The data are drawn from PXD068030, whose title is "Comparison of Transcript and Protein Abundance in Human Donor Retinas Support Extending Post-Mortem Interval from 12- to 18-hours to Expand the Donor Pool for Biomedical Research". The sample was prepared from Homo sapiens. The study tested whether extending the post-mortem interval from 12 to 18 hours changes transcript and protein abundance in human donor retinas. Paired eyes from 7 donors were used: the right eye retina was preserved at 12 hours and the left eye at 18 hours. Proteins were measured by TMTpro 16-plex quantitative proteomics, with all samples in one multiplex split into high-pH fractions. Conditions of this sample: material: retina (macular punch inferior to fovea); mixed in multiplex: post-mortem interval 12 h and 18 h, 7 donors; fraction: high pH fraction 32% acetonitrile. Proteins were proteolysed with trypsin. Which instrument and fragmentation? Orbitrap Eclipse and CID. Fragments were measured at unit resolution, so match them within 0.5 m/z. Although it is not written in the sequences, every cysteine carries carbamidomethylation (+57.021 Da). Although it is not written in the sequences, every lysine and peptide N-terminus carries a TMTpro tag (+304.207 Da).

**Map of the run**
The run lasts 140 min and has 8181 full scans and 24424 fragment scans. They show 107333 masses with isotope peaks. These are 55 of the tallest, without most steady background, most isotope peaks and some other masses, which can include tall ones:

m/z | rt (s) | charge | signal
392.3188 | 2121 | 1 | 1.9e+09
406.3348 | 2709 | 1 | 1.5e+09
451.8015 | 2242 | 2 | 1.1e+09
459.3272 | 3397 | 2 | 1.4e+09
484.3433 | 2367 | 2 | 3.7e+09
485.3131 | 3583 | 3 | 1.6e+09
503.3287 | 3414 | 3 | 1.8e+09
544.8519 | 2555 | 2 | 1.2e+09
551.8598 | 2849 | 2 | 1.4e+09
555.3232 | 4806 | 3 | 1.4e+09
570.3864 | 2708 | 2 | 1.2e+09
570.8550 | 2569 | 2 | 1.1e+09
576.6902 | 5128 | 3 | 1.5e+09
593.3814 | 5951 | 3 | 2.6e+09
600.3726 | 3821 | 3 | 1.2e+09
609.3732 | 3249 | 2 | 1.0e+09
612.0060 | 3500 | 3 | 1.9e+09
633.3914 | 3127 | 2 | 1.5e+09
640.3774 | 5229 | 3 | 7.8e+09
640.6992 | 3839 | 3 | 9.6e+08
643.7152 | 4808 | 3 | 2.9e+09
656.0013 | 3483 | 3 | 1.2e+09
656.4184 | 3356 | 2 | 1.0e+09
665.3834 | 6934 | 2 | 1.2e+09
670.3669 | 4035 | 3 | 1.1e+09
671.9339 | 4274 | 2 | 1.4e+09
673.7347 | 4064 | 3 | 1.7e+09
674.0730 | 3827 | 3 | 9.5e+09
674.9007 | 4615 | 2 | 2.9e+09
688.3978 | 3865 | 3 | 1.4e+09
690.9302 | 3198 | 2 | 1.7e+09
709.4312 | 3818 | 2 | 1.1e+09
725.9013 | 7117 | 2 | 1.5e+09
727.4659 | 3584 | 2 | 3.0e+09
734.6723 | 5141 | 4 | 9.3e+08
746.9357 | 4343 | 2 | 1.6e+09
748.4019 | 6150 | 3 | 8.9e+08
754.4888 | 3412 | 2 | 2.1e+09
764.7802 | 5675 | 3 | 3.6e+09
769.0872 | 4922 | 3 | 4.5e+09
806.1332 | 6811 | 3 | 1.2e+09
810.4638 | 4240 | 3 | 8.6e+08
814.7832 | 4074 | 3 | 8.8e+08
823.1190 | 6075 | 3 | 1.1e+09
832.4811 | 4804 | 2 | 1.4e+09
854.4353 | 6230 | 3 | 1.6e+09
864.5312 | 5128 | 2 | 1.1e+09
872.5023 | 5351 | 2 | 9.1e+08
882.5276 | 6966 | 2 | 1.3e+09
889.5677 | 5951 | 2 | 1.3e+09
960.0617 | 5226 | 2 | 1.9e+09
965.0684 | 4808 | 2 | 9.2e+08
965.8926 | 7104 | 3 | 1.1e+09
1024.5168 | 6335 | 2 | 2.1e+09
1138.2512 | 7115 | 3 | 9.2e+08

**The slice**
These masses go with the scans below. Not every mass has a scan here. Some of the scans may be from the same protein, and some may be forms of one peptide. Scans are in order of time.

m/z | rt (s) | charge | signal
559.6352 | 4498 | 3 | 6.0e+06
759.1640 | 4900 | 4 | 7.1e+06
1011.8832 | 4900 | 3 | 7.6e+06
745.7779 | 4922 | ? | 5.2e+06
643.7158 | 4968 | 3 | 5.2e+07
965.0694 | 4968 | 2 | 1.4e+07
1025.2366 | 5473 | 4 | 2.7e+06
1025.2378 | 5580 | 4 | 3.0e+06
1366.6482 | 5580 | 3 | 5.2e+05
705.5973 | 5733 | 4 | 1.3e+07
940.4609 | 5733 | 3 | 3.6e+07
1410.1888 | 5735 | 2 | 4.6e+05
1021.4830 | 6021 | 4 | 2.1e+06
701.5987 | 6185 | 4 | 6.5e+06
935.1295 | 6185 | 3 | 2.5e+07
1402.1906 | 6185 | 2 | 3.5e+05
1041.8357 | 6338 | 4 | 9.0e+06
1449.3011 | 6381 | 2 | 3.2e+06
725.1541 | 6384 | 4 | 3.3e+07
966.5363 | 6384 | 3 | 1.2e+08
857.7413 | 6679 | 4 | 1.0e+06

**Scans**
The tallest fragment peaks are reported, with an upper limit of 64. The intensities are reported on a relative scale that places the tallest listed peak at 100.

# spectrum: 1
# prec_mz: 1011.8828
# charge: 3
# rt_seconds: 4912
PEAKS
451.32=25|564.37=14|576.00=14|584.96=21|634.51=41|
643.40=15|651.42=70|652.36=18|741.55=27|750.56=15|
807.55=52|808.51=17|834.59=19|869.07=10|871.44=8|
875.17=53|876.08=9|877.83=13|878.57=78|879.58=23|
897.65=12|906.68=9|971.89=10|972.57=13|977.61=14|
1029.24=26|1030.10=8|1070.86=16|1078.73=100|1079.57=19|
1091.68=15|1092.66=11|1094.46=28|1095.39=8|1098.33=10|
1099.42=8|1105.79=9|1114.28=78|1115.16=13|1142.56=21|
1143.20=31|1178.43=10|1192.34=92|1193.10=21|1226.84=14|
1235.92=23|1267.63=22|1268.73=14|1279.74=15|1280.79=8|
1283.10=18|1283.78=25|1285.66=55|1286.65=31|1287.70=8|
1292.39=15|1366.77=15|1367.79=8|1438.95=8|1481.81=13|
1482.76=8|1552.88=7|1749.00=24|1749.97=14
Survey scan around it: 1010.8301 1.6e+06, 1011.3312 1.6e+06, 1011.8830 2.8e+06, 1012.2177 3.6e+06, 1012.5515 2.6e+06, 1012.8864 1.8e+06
Sequence: VLGEHGDSSVPVWSGMNVAGVSLK
Chance of being right: 99%
Peak annotations:
m/z 451.32: y_1
m/z 564.37: y_2
m/z 651.42: y_3
m/z 750.56: y_4
m/z 807.55: y_5
m/z 878.57: y_6
m/z 977.61: y_7
m/z 1091.68: y_8
m/z 1279.74: y_10
m/z 1366.77: y_11
m/z 1552.88: y_12
m/z 1749.00: y_14
m/z 875.17: y_14++
m/z 1285.66: b_10
m/z 643.40: b_10++
m/z 1481.81: b_12
m/z 741.55: b_12++
m/z 834.59: b_13++
m/z 906.68: b_15++
m/z 971.89: b_16++
m/z 1029.24: b_17++
m/z 1078.73: b_18++
m/z 1114.28: b_19++
m/z 1142.56: b_20++
m/z 1192.34: b_21++
m/z 1235.92: b_22++
m/z 1292.39: b_23++
m/z 1267.63: b_10-H2O
m/z 869.07: b_14-H2O++
m/z 1226.84: b_22-H2O++
m/z 634.51: b_10-H2O++ or y_3-NH3
m/z 877.83: b_14++ or y_23+++
m/z 897.65: b_15-H2O++ or b_6
m/z 652.36: y_3 M+1
m/z 808.51: y_5 M+1
m/z 879.58: y_6 M+1
m/z 1092.66: y_8 M+1
m/z 1268.73: b_10-H2O M+1
m/z 1280.79: y_10 M+1
m/z 1286.65: b_10 M+1
m/z 1367.79: y_11 M+1
m/z 1482.76: b_12 M+1
m/z 1749.97: y_14 M+1

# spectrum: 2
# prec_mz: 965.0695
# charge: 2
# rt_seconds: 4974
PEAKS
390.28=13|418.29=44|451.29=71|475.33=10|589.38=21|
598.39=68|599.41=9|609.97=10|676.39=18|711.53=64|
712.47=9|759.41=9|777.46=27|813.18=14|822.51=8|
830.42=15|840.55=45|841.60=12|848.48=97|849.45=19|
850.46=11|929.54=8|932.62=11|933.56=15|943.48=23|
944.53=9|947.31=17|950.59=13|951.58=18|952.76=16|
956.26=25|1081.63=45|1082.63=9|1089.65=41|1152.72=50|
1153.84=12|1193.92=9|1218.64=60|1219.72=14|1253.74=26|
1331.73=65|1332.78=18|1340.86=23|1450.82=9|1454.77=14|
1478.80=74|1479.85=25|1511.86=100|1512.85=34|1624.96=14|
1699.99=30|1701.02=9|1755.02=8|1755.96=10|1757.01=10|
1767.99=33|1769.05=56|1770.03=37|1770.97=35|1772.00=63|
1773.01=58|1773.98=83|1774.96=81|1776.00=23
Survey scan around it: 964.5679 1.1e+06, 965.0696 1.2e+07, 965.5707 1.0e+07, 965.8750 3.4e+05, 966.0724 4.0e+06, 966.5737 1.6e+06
Sequence: GLELERSELFK
Chance of being right: 95%
Peak annotations:
m/z 451.29: y_1
m/z 598.39: y_2
m/z 711.53: y_3
m/z 840.55: y_4
m/z 1454.77: y_9
m/z 475.33: b_2
m/z 1089.65: b_7
m/z 1218.64: b_8
m/z 609.97: b_8++
m/z 1331.73: b_9
m/z 1478.80: b_10
m/z 822.51: y_4-H2O
m/z 1450.82: a_10
m/z 956.26: p-H2O++
m/z 599.41: y_2 M+1
m/z 712.47: y_3 M+1
m/z 841.60: y_4 M+1
m/z 1219.72: b_8 M+1
m/z 1332.78: b_9 M+1
m/z 1479.85: b_10 M+1

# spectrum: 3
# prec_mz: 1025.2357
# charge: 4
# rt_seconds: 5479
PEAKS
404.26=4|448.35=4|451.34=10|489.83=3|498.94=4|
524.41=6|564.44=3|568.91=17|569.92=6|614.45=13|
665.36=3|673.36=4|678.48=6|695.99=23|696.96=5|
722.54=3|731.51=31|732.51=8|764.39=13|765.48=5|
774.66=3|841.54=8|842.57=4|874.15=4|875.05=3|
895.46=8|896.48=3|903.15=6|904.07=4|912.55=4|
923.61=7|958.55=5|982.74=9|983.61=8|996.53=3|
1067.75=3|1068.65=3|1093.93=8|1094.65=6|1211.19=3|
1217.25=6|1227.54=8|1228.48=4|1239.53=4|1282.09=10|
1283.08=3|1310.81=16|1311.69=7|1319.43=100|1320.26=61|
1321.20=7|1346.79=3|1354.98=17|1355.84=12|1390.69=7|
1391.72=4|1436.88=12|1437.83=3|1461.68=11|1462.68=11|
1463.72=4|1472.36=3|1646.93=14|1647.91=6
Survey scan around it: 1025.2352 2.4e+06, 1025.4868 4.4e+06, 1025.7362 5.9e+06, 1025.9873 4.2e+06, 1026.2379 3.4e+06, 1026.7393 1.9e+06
Sequence: SSWVMTCAYAPSGNFVACGGLDNM[Oxidation]CSIYNLK
Chance of being right: 99%
Peak annotations:
m/z 451.34: y_1
m/z 564.44: y_2
m/z 678.48: y_3
m/z 841.54: y_4
m/z 1462.68: y_9
m/z 1319.43: y_21++
m/z 1354.98: y_22++
m/z 665.36: b_3
m/z 764.39: b_4
m/z 895.46: b_5
m/z 996.53: b_6
m/z 1227.54: b_8
m/z 614.45: b_8++
m/z 1390.69: b_9
m/z 695.99: b_9++
m/z 1461.68: b_10
m/z 731.51: b_10++
m/z 982.74: b_15++
m/z 765.48: b_4 M+1
m/z 842.57: y_4 M+1
m/z 896.48: b_5 M+1
m/z 1228.48: b_8 M+1
m/z 1391.72: b_9 M+1
m/z 1463.72: y_9 M+1

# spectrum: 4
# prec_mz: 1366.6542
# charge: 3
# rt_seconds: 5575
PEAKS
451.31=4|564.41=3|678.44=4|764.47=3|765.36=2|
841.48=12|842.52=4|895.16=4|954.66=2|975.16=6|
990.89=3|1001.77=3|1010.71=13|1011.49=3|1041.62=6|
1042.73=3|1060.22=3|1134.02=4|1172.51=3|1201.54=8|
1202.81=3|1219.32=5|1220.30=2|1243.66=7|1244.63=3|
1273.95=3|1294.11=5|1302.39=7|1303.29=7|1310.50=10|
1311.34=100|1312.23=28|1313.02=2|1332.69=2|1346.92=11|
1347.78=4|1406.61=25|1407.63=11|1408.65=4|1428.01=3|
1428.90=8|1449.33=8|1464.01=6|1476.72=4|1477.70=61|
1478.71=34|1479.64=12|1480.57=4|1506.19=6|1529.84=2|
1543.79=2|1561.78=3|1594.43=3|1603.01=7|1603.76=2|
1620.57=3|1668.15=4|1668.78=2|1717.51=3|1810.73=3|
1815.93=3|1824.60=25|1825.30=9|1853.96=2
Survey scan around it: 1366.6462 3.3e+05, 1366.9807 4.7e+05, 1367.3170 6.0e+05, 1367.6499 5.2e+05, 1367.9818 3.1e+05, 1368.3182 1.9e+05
The same neutral mass as scan 3, in a different charge state, but 2 min later. A modification may sit on another residue here, which would move the fragments between the two sites. The peaks in common include that scan's b_4, y_2, y_3 and y_4.
Sequence: SSWVM[Oxidation]TCAYAPSGNFVACGGLDNMCSIYNLK
Chance of being right: 90%
Peak annotations:
m/z 564.41: y_2
m/z 678.44: y_3
m/z 841.48: y_4
m/z 954.66: y_5
m/z 1041.62: y_6
m/z 1201.54: y_7
m/z 1332.69: y_8
m/z 1561.78: y_10
m/z 1010.71: y_15++
m/z 1060.22: y_16++
m/z 1311.34: y_21++
m/z 1346.92: y_22++
m/z 1594.43: y_26++
m/z 1717.51: y_28++
m/z 1853.96: y_30++
m/z 764.47: b_4
m/z 1172.51: b_7
m/z 1243.66: b_8
m/z 1406.61: b_9
m/z 1477.70: b_10
m/z 1449.33: b_24++
m/z 1824.60: b_30++
m/z 842.52: y_4 M+1
m/z 1042.73: y_6 M+1
m/z 1244.63: b_8 M+1
m/z 1407.63: b_9 M+1
m/z 1478.71: b_10 M+1

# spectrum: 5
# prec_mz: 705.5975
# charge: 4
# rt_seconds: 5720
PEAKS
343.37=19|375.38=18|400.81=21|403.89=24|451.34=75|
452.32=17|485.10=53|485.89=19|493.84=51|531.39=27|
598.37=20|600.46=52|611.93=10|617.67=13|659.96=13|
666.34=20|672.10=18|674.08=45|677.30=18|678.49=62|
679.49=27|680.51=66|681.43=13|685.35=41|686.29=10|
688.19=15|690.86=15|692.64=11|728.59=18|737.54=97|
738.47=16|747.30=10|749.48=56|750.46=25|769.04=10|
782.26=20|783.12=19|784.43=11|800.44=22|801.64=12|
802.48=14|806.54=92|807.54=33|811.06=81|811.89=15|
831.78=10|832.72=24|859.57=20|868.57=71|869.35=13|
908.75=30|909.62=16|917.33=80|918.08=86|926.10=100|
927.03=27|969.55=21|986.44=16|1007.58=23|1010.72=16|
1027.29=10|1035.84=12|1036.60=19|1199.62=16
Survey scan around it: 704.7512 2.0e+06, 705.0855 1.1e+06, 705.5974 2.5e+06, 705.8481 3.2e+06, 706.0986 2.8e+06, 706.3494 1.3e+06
Sequence: LLFAGYDDFNCNVWDSM[Oxidation]K
Chance of being right: 99%
Peak annotations:
m/z 451.34: y_1
m/z 598.37: y_2
m/z 685.35: y_3
m/z 343.37: y_3++
m/z 800.44: y_4
m/z 986.44: y_5
m/z 493.84: y_5++
m/z 680.51: y_8++
m/z 737.54: y_9++
m/z 868.57: y_11++
m/z 926.10: y_12++
m/z 1007.58: y_13++
m/z 1035.84: y_14++
m/z 531.39: b_2
m/z 678.49: b_3
m/z 749.48: b_4
m/z 806.54: b_5
m/z 969.55: b_6
m/z 674.08: b_9++
m/z 917.33: b_13++
m/z 1010.72: b_14++
m/z 908.75: b_13-H2O++
m/z 600.46: y_7++ or b_8++
m/z 811.06: y_10++ or b_11++
m/z 1199.62: y_7 or b_8
m/z 452.32: y_1 M+1
m/z 679.49: b_3 M+1
m/z 686.29: y_3 M+1
m/z 750.46: b_4 M+1
m/z 807.54: b_5 M+1

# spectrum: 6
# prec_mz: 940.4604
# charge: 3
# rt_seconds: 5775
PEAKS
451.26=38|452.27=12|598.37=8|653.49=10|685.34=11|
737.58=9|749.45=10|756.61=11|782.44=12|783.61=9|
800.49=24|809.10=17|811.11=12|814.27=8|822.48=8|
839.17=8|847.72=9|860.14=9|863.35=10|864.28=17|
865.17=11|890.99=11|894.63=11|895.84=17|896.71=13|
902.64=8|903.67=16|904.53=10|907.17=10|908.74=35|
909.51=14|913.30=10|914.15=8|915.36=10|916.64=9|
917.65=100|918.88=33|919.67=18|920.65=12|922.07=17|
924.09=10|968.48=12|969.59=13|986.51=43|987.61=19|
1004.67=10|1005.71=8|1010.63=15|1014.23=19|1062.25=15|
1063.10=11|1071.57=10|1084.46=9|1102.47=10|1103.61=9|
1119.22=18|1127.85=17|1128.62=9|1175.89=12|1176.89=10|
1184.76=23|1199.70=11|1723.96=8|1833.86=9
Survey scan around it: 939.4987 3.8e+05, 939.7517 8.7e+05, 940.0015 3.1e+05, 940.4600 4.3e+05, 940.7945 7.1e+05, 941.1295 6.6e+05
Same neutral mass as scan 5, in a different charge state. The peaks in common include scan 5's b_13++, b_14++, y_1, y_2, y_3, y_4, y_5 and y_9++.
Sequence: LLFAGYDDFNCNVWDSM[Oxidation]K
Chance of being right: 99%
Peak annotations:
m/z 451.26: y_1
m/z 598.37: y_2
m/z 685.34: y_3
m/z 800.49: y_4
m/z 986.51: y_5
m/z 737.58: y_9++
m/z 1071.57: y_15++
m/z 749.45: b_4
m/z 969.59: b_6
m/z 1084.46: b_7
m/z 1833.86: b_13
m/z 917.65: b_13++
m/z 1010.63: b_14++
m/z 782.44: y_4-H2O
m/z 968.48: y_5-H2O
m/z 908.74: b_13-H2O++
m/z 811.11: y_10++ or b_11++
m/z 1199.70: y_7 or b_8
m/z 452.27: y_1 M+1
m/z 987.61: y_5 M+1

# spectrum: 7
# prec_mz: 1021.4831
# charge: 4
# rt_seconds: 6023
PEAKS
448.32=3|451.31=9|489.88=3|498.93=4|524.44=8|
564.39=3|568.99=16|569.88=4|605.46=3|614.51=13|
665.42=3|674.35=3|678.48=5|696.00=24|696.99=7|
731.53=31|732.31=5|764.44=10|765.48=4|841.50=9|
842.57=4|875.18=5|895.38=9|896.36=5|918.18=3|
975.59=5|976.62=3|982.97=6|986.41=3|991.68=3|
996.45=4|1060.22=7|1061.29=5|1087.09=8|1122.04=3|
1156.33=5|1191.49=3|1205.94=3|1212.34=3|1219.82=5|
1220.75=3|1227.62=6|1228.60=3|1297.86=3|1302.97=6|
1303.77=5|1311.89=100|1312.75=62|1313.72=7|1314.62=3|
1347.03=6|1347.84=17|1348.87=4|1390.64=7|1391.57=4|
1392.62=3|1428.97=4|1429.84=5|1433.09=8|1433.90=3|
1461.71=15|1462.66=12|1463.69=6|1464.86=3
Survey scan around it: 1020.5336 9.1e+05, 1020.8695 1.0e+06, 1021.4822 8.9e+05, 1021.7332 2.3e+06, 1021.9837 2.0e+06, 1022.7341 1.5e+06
Relative to scan 3, this peptide measures about 15.01 Da lighter. Shared peaks include scan 3's b_9++, b_10, b_10++, b_15++, y_1, y_2, y_3 and y_4. Moved by the same mass, divided by the ion's charge: scan 3's y_21++ to 1311.89.
Sequence: SSWVMTCAYAPSGN[Deamidated]FVACGGLDNMCSIYNLK
Chance of being right: 50%
Other possibilities: SSWVMTCAYAPSGNFVACGGLDN[Deamidated]MCSIYNLK, probability 35%
Peak annotations (first sequence):
m/z 451.31: y_1
m/z 564.39: y_2
m/z 678.48: y_3
m/z 841.50: y_4
m/z 1060.22: y_16++
m/z 1219.82: y_19++
m/z 1311.89: y_21++
m/z 665.42: b_3
m/z 764.44: b_4
m/z 895.38: b_5
m/z 996.45: b_6
m/z 1227.62: b_8
m/z 614.51: b_8++
m/z 1390.64: b_9
m/z 696.00: b_9++
m/z 1461.71: b_10
m/z 731.53: b_10++
m/z 982.97: b_15++
m/z 1433.09: b_24-H2O++ or b_24-NH3++
m/z 765.48: b_4 M+1
m/z 842.57: y_4 M+1
m/z 896.36: b_5 M+1
m/z 1228.60: b_8 M+1
m/z 1391.57: b_9 M+1
m/z 1462.66: b_10 M+1

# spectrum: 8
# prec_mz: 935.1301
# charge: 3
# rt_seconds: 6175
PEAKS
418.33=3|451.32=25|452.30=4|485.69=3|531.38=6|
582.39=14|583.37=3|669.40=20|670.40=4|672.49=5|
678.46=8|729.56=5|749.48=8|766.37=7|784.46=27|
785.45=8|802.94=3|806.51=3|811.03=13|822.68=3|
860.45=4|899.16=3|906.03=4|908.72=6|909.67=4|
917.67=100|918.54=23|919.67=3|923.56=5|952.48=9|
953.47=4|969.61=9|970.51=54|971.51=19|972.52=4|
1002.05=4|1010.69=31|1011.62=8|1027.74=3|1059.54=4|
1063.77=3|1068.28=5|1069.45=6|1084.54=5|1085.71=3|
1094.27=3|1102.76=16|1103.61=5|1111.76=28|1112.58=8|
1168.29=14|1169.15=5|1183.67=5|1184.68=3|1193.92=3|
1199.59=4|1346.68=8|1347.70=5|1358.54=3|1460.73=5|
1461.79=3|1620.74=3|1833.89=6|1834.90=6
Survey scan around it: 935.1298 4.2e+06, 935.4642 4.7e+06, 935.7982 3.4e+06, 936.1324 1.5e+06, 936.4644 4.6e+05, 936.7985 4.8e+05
Relative to scan 6, this peptide measures about 15.99 Da lighter. Shared peaks include that scan's b_4, b_6, b_7, b_13, b_13++, b_14++ and y_1. Moved by the same mass, divided by the ion's charge: that scan's y_2 to 582.39, y_3 to 669.40, y_4 to 784.46, y_5 to 970.51, y_9++ to 729.56.
Sequence: LLFAGYDDFNCNVWDSMK
Chance of being right: 99%
Peak annotations:
m/z 451.32: y_1
m/z 582.39: y_2
m/z 669.40: y_3
m/z 784.46: y_4
m/z 970.51: y_5
m/z 1069.45: y_6
m/z 1183.67: y_7
m/z 672.49: y_8++
m/z 729.56: y_9++
m/z 802.94: y_10++
m/z 860.45: y_11++
m/z 1063.77: y_15++
m/z 418.33: b_1
m/z 531.38: b_2
m/z 678.46: b_3
m/z 749.48: b_4
m/z 806.51: b_5
m/z 969.61: b_6
m/z 1084.54: b_7
m/z 1199.59: b_8
m/z 1346.68: b_9
m/z 1460.73: b_10
m/z 1620.74: b_11
m/z 811.03: b_11++
m/z 1833.89: b_13
m/z 917.67: b_13++
m/z 1010.69: b_14++
m/z 1111.76: b_16++
m/z 766.37: y_4-H2O
m/z 952.48: y_5-H2O
m/z 1102.76: b_16-H2O++
m/z 1168.29: b_17-H2O++
m/z 452.30: y_1 M+1
m/z 583.37: y_2 M+1
m/z 670.40: y_3 M+1
m/z 785.45: y_4 M+1
m/z 971.51: y_5 M+1
m/z 1085.71: b_7 M+1
m/z 1184.68: y_7 M+1
m/z 1347.70: b_9 M+1
m/z 1461.79: b_10 M+1

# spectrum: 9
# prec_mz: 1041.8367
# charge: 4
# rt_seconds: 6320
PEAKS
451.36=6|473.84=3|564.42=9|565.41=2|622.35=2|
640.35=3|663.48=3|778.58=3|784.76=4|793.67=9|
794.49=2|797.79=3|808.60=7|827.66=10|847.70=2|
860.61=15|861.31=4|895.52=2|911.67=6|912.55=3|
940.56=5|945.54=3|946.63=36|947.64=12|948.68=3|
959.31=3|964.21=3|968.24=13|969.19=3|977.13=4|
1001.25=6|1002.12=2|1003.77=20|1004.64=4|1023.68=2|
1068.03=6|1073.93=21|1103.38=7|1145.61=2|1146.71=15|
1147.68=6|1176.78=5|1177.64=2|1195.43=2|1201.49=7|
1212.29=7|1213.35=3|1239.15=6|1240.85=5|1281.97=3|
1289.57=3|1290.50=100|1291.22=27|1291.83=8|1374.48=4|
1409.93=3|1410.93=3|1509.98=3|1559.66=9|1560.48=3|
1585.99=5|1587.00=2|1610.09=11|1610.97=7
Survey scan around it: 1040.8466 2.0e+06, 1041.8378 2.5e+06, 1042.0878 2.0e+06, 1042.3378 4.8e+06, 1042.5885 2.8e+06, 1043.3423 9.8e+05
Sequence: LLLADEN[Deamidated]GHVGGLNLLAAGAM[Oxidation]AGVPAASLVTPADVIK
Chance of being right: 80%
Other possibilities: LLLADENGHVGGLN[Deamidated]LLAAGAM[Oxidation]AGVPAASLVTPADVIK, probability 15%
Peak annotations (first sequence):
m/z 451.36: y_1
m/z 564.42: y_2
m/z 663.48: y_3
m/z 778.58: y_4
m/z 946.63: y_6
m/z 473.84: y_6++
m/z 1146.71: y_8
m/z 1585.99: y_13
m/z 793.67: y_13++
m/z 911.67: b_15++
m/z 968.24: b_16++
m/z 1003.77: b_17++
m/z 1103.38: b_20++
m/z 1176.78: b_21++
m/z 1290.50: b_24++
m/z 1374.48: b_26++
m/z 1409.93: b_27++
m/z 1509.98: b_29++
m/z 1559.66: b_30++
m/z 1610.09: b_31++
m/z 565.41: y_2 M+1
m/z 947.64: y_6 M+1
m/z 1147.68: y_8 M+1
m/z 1587.00: y_13 M+1

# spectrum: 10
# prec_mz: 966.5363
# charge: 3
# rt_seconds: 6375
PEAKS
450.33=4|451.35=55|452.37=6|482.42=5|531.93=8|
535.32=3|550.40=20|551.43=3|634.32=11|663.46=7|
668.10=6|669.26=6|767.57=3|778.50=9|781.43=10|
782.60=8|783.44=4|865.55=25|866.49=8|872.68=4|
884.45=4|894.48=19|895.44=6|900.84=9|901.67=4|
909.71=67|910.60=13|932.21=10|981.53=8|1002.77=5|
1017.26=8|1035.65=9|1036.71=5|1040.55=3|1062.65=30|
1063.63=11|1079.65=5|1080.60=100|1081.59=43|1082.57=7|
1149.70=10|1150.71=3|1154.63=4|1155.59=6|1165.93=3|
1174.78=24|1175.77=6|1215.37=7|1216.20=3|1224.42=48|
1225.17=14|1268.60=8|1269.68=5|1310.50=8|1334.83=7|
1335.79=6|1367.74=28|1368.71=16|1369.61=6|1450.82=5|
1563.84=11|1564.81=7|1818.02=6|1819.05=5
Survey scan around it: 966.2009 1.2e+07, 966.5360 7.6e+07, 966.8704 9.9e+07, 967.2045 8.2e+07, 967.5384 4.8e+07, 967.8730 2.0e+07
Sequence: DDVFLSVPCILGQNGISDLVK
Chance of being right: 99%
Peak annotations:
m/z 451.35: y_1
m/z 550.40: y_2
m/z 663.46: y_3
m/z 778.50: y_4
m/z 865.55: y_5
m/z 1035.65: y_7
m/z 1149.70: y_8
m/z 1334.83: y_10
m/z 668.10: y_10++
m/z 1818.02: y_14
m/z 909.71: y_14++
m/z 1002.77: y_16++
m/z 535.32: b_2
m/z 634.32: b_3
m/z 781.43: b_4
m/z 894.48: b_5
m/z 981.53: b_6
m/z 1080.60: b_7
m/z 1450.82: b_10
m/z 1563.84: b_11
m/z 932.21: b_14++
m/z 1017.26: b_16++
m/z 1174.78: b_19++
m/z 1224.42: b_20++
m/z 1062.65: b_7-H2O
m/z 900.84: y_14-H2O++ or y_14-NH3++
m/z 452.37: y_1 M+1
m/z 551.43: y_2 M+1
m/z 866.49: y_5 M+1
m/z 895.44: b_5 M+1
m/z 1036.71: y_7 M+1
m/z 1063.63: b_7-H2O M+1
m/z 1081.59: b_7 M+1
m/z 1150.71: y_8 M+1
m/z 1335.79: y_10 M+1
m/z 1564.81: b_11 M+1
m/z 1819.05: y_14 M+1

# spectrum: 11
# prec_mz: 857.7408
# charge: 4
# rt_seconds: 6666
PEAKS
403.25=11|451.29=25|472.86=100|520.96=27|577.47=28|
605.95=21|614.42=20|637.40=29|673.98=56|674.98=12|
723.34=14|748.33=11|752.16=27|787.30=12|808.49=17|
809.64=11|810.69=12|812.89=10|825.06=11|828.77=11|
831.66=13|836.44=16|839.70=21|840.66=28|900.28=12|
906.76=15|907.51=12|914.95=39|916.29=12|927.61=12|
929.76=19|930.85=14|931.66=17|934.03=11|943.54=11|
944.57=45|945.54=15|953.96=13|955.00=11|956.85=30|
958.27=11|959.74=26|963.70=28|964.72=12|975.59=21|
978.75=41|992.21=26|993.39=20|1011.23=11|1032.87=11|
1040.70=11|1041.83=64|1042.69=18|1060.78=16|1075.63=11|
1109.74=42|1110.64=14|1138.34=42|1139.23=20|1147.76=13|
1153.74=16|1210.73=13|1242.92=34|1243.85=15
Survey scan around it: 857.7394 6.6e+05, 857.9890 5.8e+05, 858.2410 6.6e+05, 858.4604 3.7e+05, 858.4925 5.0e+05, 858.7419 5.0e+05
Sequence: VPLPSEILGPVDQYLGVPYAAPPIGEK
Chance of being right: 99%
Peak annotations:
m/z 451.29: y_1
m/z 637.40: y_3
m/z 944.57: y_6
m/z 472.86: y_6++
m/z 673.98: y_10++
m/z 752.16: y_12++
m/z 808.49: y_13++
m/z 953.96: y_15++
m/z 1109.74: y_18++
m/z 1138.34: y_19++
m/z 614.42: b_3
m/z 927.61: b_6
m/z 1040.70: b_7
m/z 1153.74: b_8
m/z 1210.73: b_9
m/z 963.70: b_15++
m/z 992.21: b_16++
m/z 1041.83: b_17++
m/z 1242.92: b_21++
m/z 945.54: y_6 M+1

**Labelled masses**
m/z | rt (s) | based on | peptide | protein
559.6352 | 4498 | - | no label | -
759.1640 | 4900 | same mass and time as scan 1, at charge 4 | VLGEHGDSSVPVWSGMNVAGVSLK | LDHA
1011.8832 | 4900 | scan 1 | VLGEHGDSSVPVWSGMNVAGVSLK | LDHA
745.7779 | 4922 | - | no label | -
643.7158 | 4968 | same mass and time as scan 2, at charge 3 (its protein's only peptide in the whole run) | GLELERSELFK | ASH1L (rests on one peptide)
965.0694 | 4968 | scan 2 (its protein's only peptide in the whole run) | GLELERSELFK | ASH1L (rests on one peptide)
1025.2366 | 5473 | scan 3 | SSWVMTCAYAPSGNFVACGGLDNM[Oxidation]CSIYNLK | GNB3
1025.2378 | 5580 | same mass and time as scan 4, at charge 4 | SSWVM[Oxidation]TCAYAPSGNFVACGGLDNMCSIYNLK | GNB3
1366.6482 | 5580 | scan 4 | SSWVM[Oxidation]TCAYAPSGNFVACGGLDNMCSIYNLK | GNB3
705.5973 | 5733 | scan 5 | LLFAGYDDFNCNVWDSM[Oxidation]K | GNB3
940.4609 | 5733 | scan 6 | LLFAGYDDFNCNVWDSM[Oxidation]K | GNB3
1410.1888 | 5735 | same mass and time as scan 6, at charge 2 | LLFAGYDDFNCNVWDSM[Oxidation]K | GNB3
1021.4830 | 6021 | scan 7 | SSWVMTCAYAPSGN[Deamidated]FVACGGLDNMCSIYNLK (site uncertain) | GNB3
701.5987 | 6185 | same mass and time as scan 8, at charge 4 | LLFAGYDDFNCNVWDSMK | GNB3
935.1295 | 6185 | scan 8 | LLFAGYDDFNCNVWDSMK | GNB3
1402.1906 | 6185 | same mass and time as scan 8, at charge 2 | LLFAGYDDFNCNVWDSMK | GNB3
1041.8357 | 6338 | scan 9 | LLLADEN[Deamidated]GHVGGLNLLAAGAM[Oxidation]AGVPAASLVTPADVIK (site uncertain) | SLC25A12
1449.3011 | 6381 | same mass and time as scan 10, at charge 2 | DDVFLSVPCILGQNGISDLVK | LDHA
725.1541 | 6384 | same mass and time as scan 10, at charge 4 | DDVFLSVPCILGQNGISDLVK | LDHA
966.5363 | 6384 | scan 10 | DDVFLSVPCILGQNGISDLVK | LDHA
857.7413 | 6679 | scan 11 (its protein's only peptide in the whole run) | VPLPSEILGPVDQYLGVPYAAPPIGEK | NLGN3 (rests on one peptide)

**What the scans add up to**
- Scans 1 and 10: 2 peptides of L-lactate dehydrogenase A chain (LDHA, P00338). These scans cover residues 189-212 and 285-305 of its 332 residues.
- Scans 3, 4, 5, 6, 7 and 8: 2 peptides of Guanine nucleotide-binding protein G(I)/G(S)/G(T) subunit beta-3 (GNB3, P16520). These scans cover residues 97-127 and 284-301 of its 340 residues.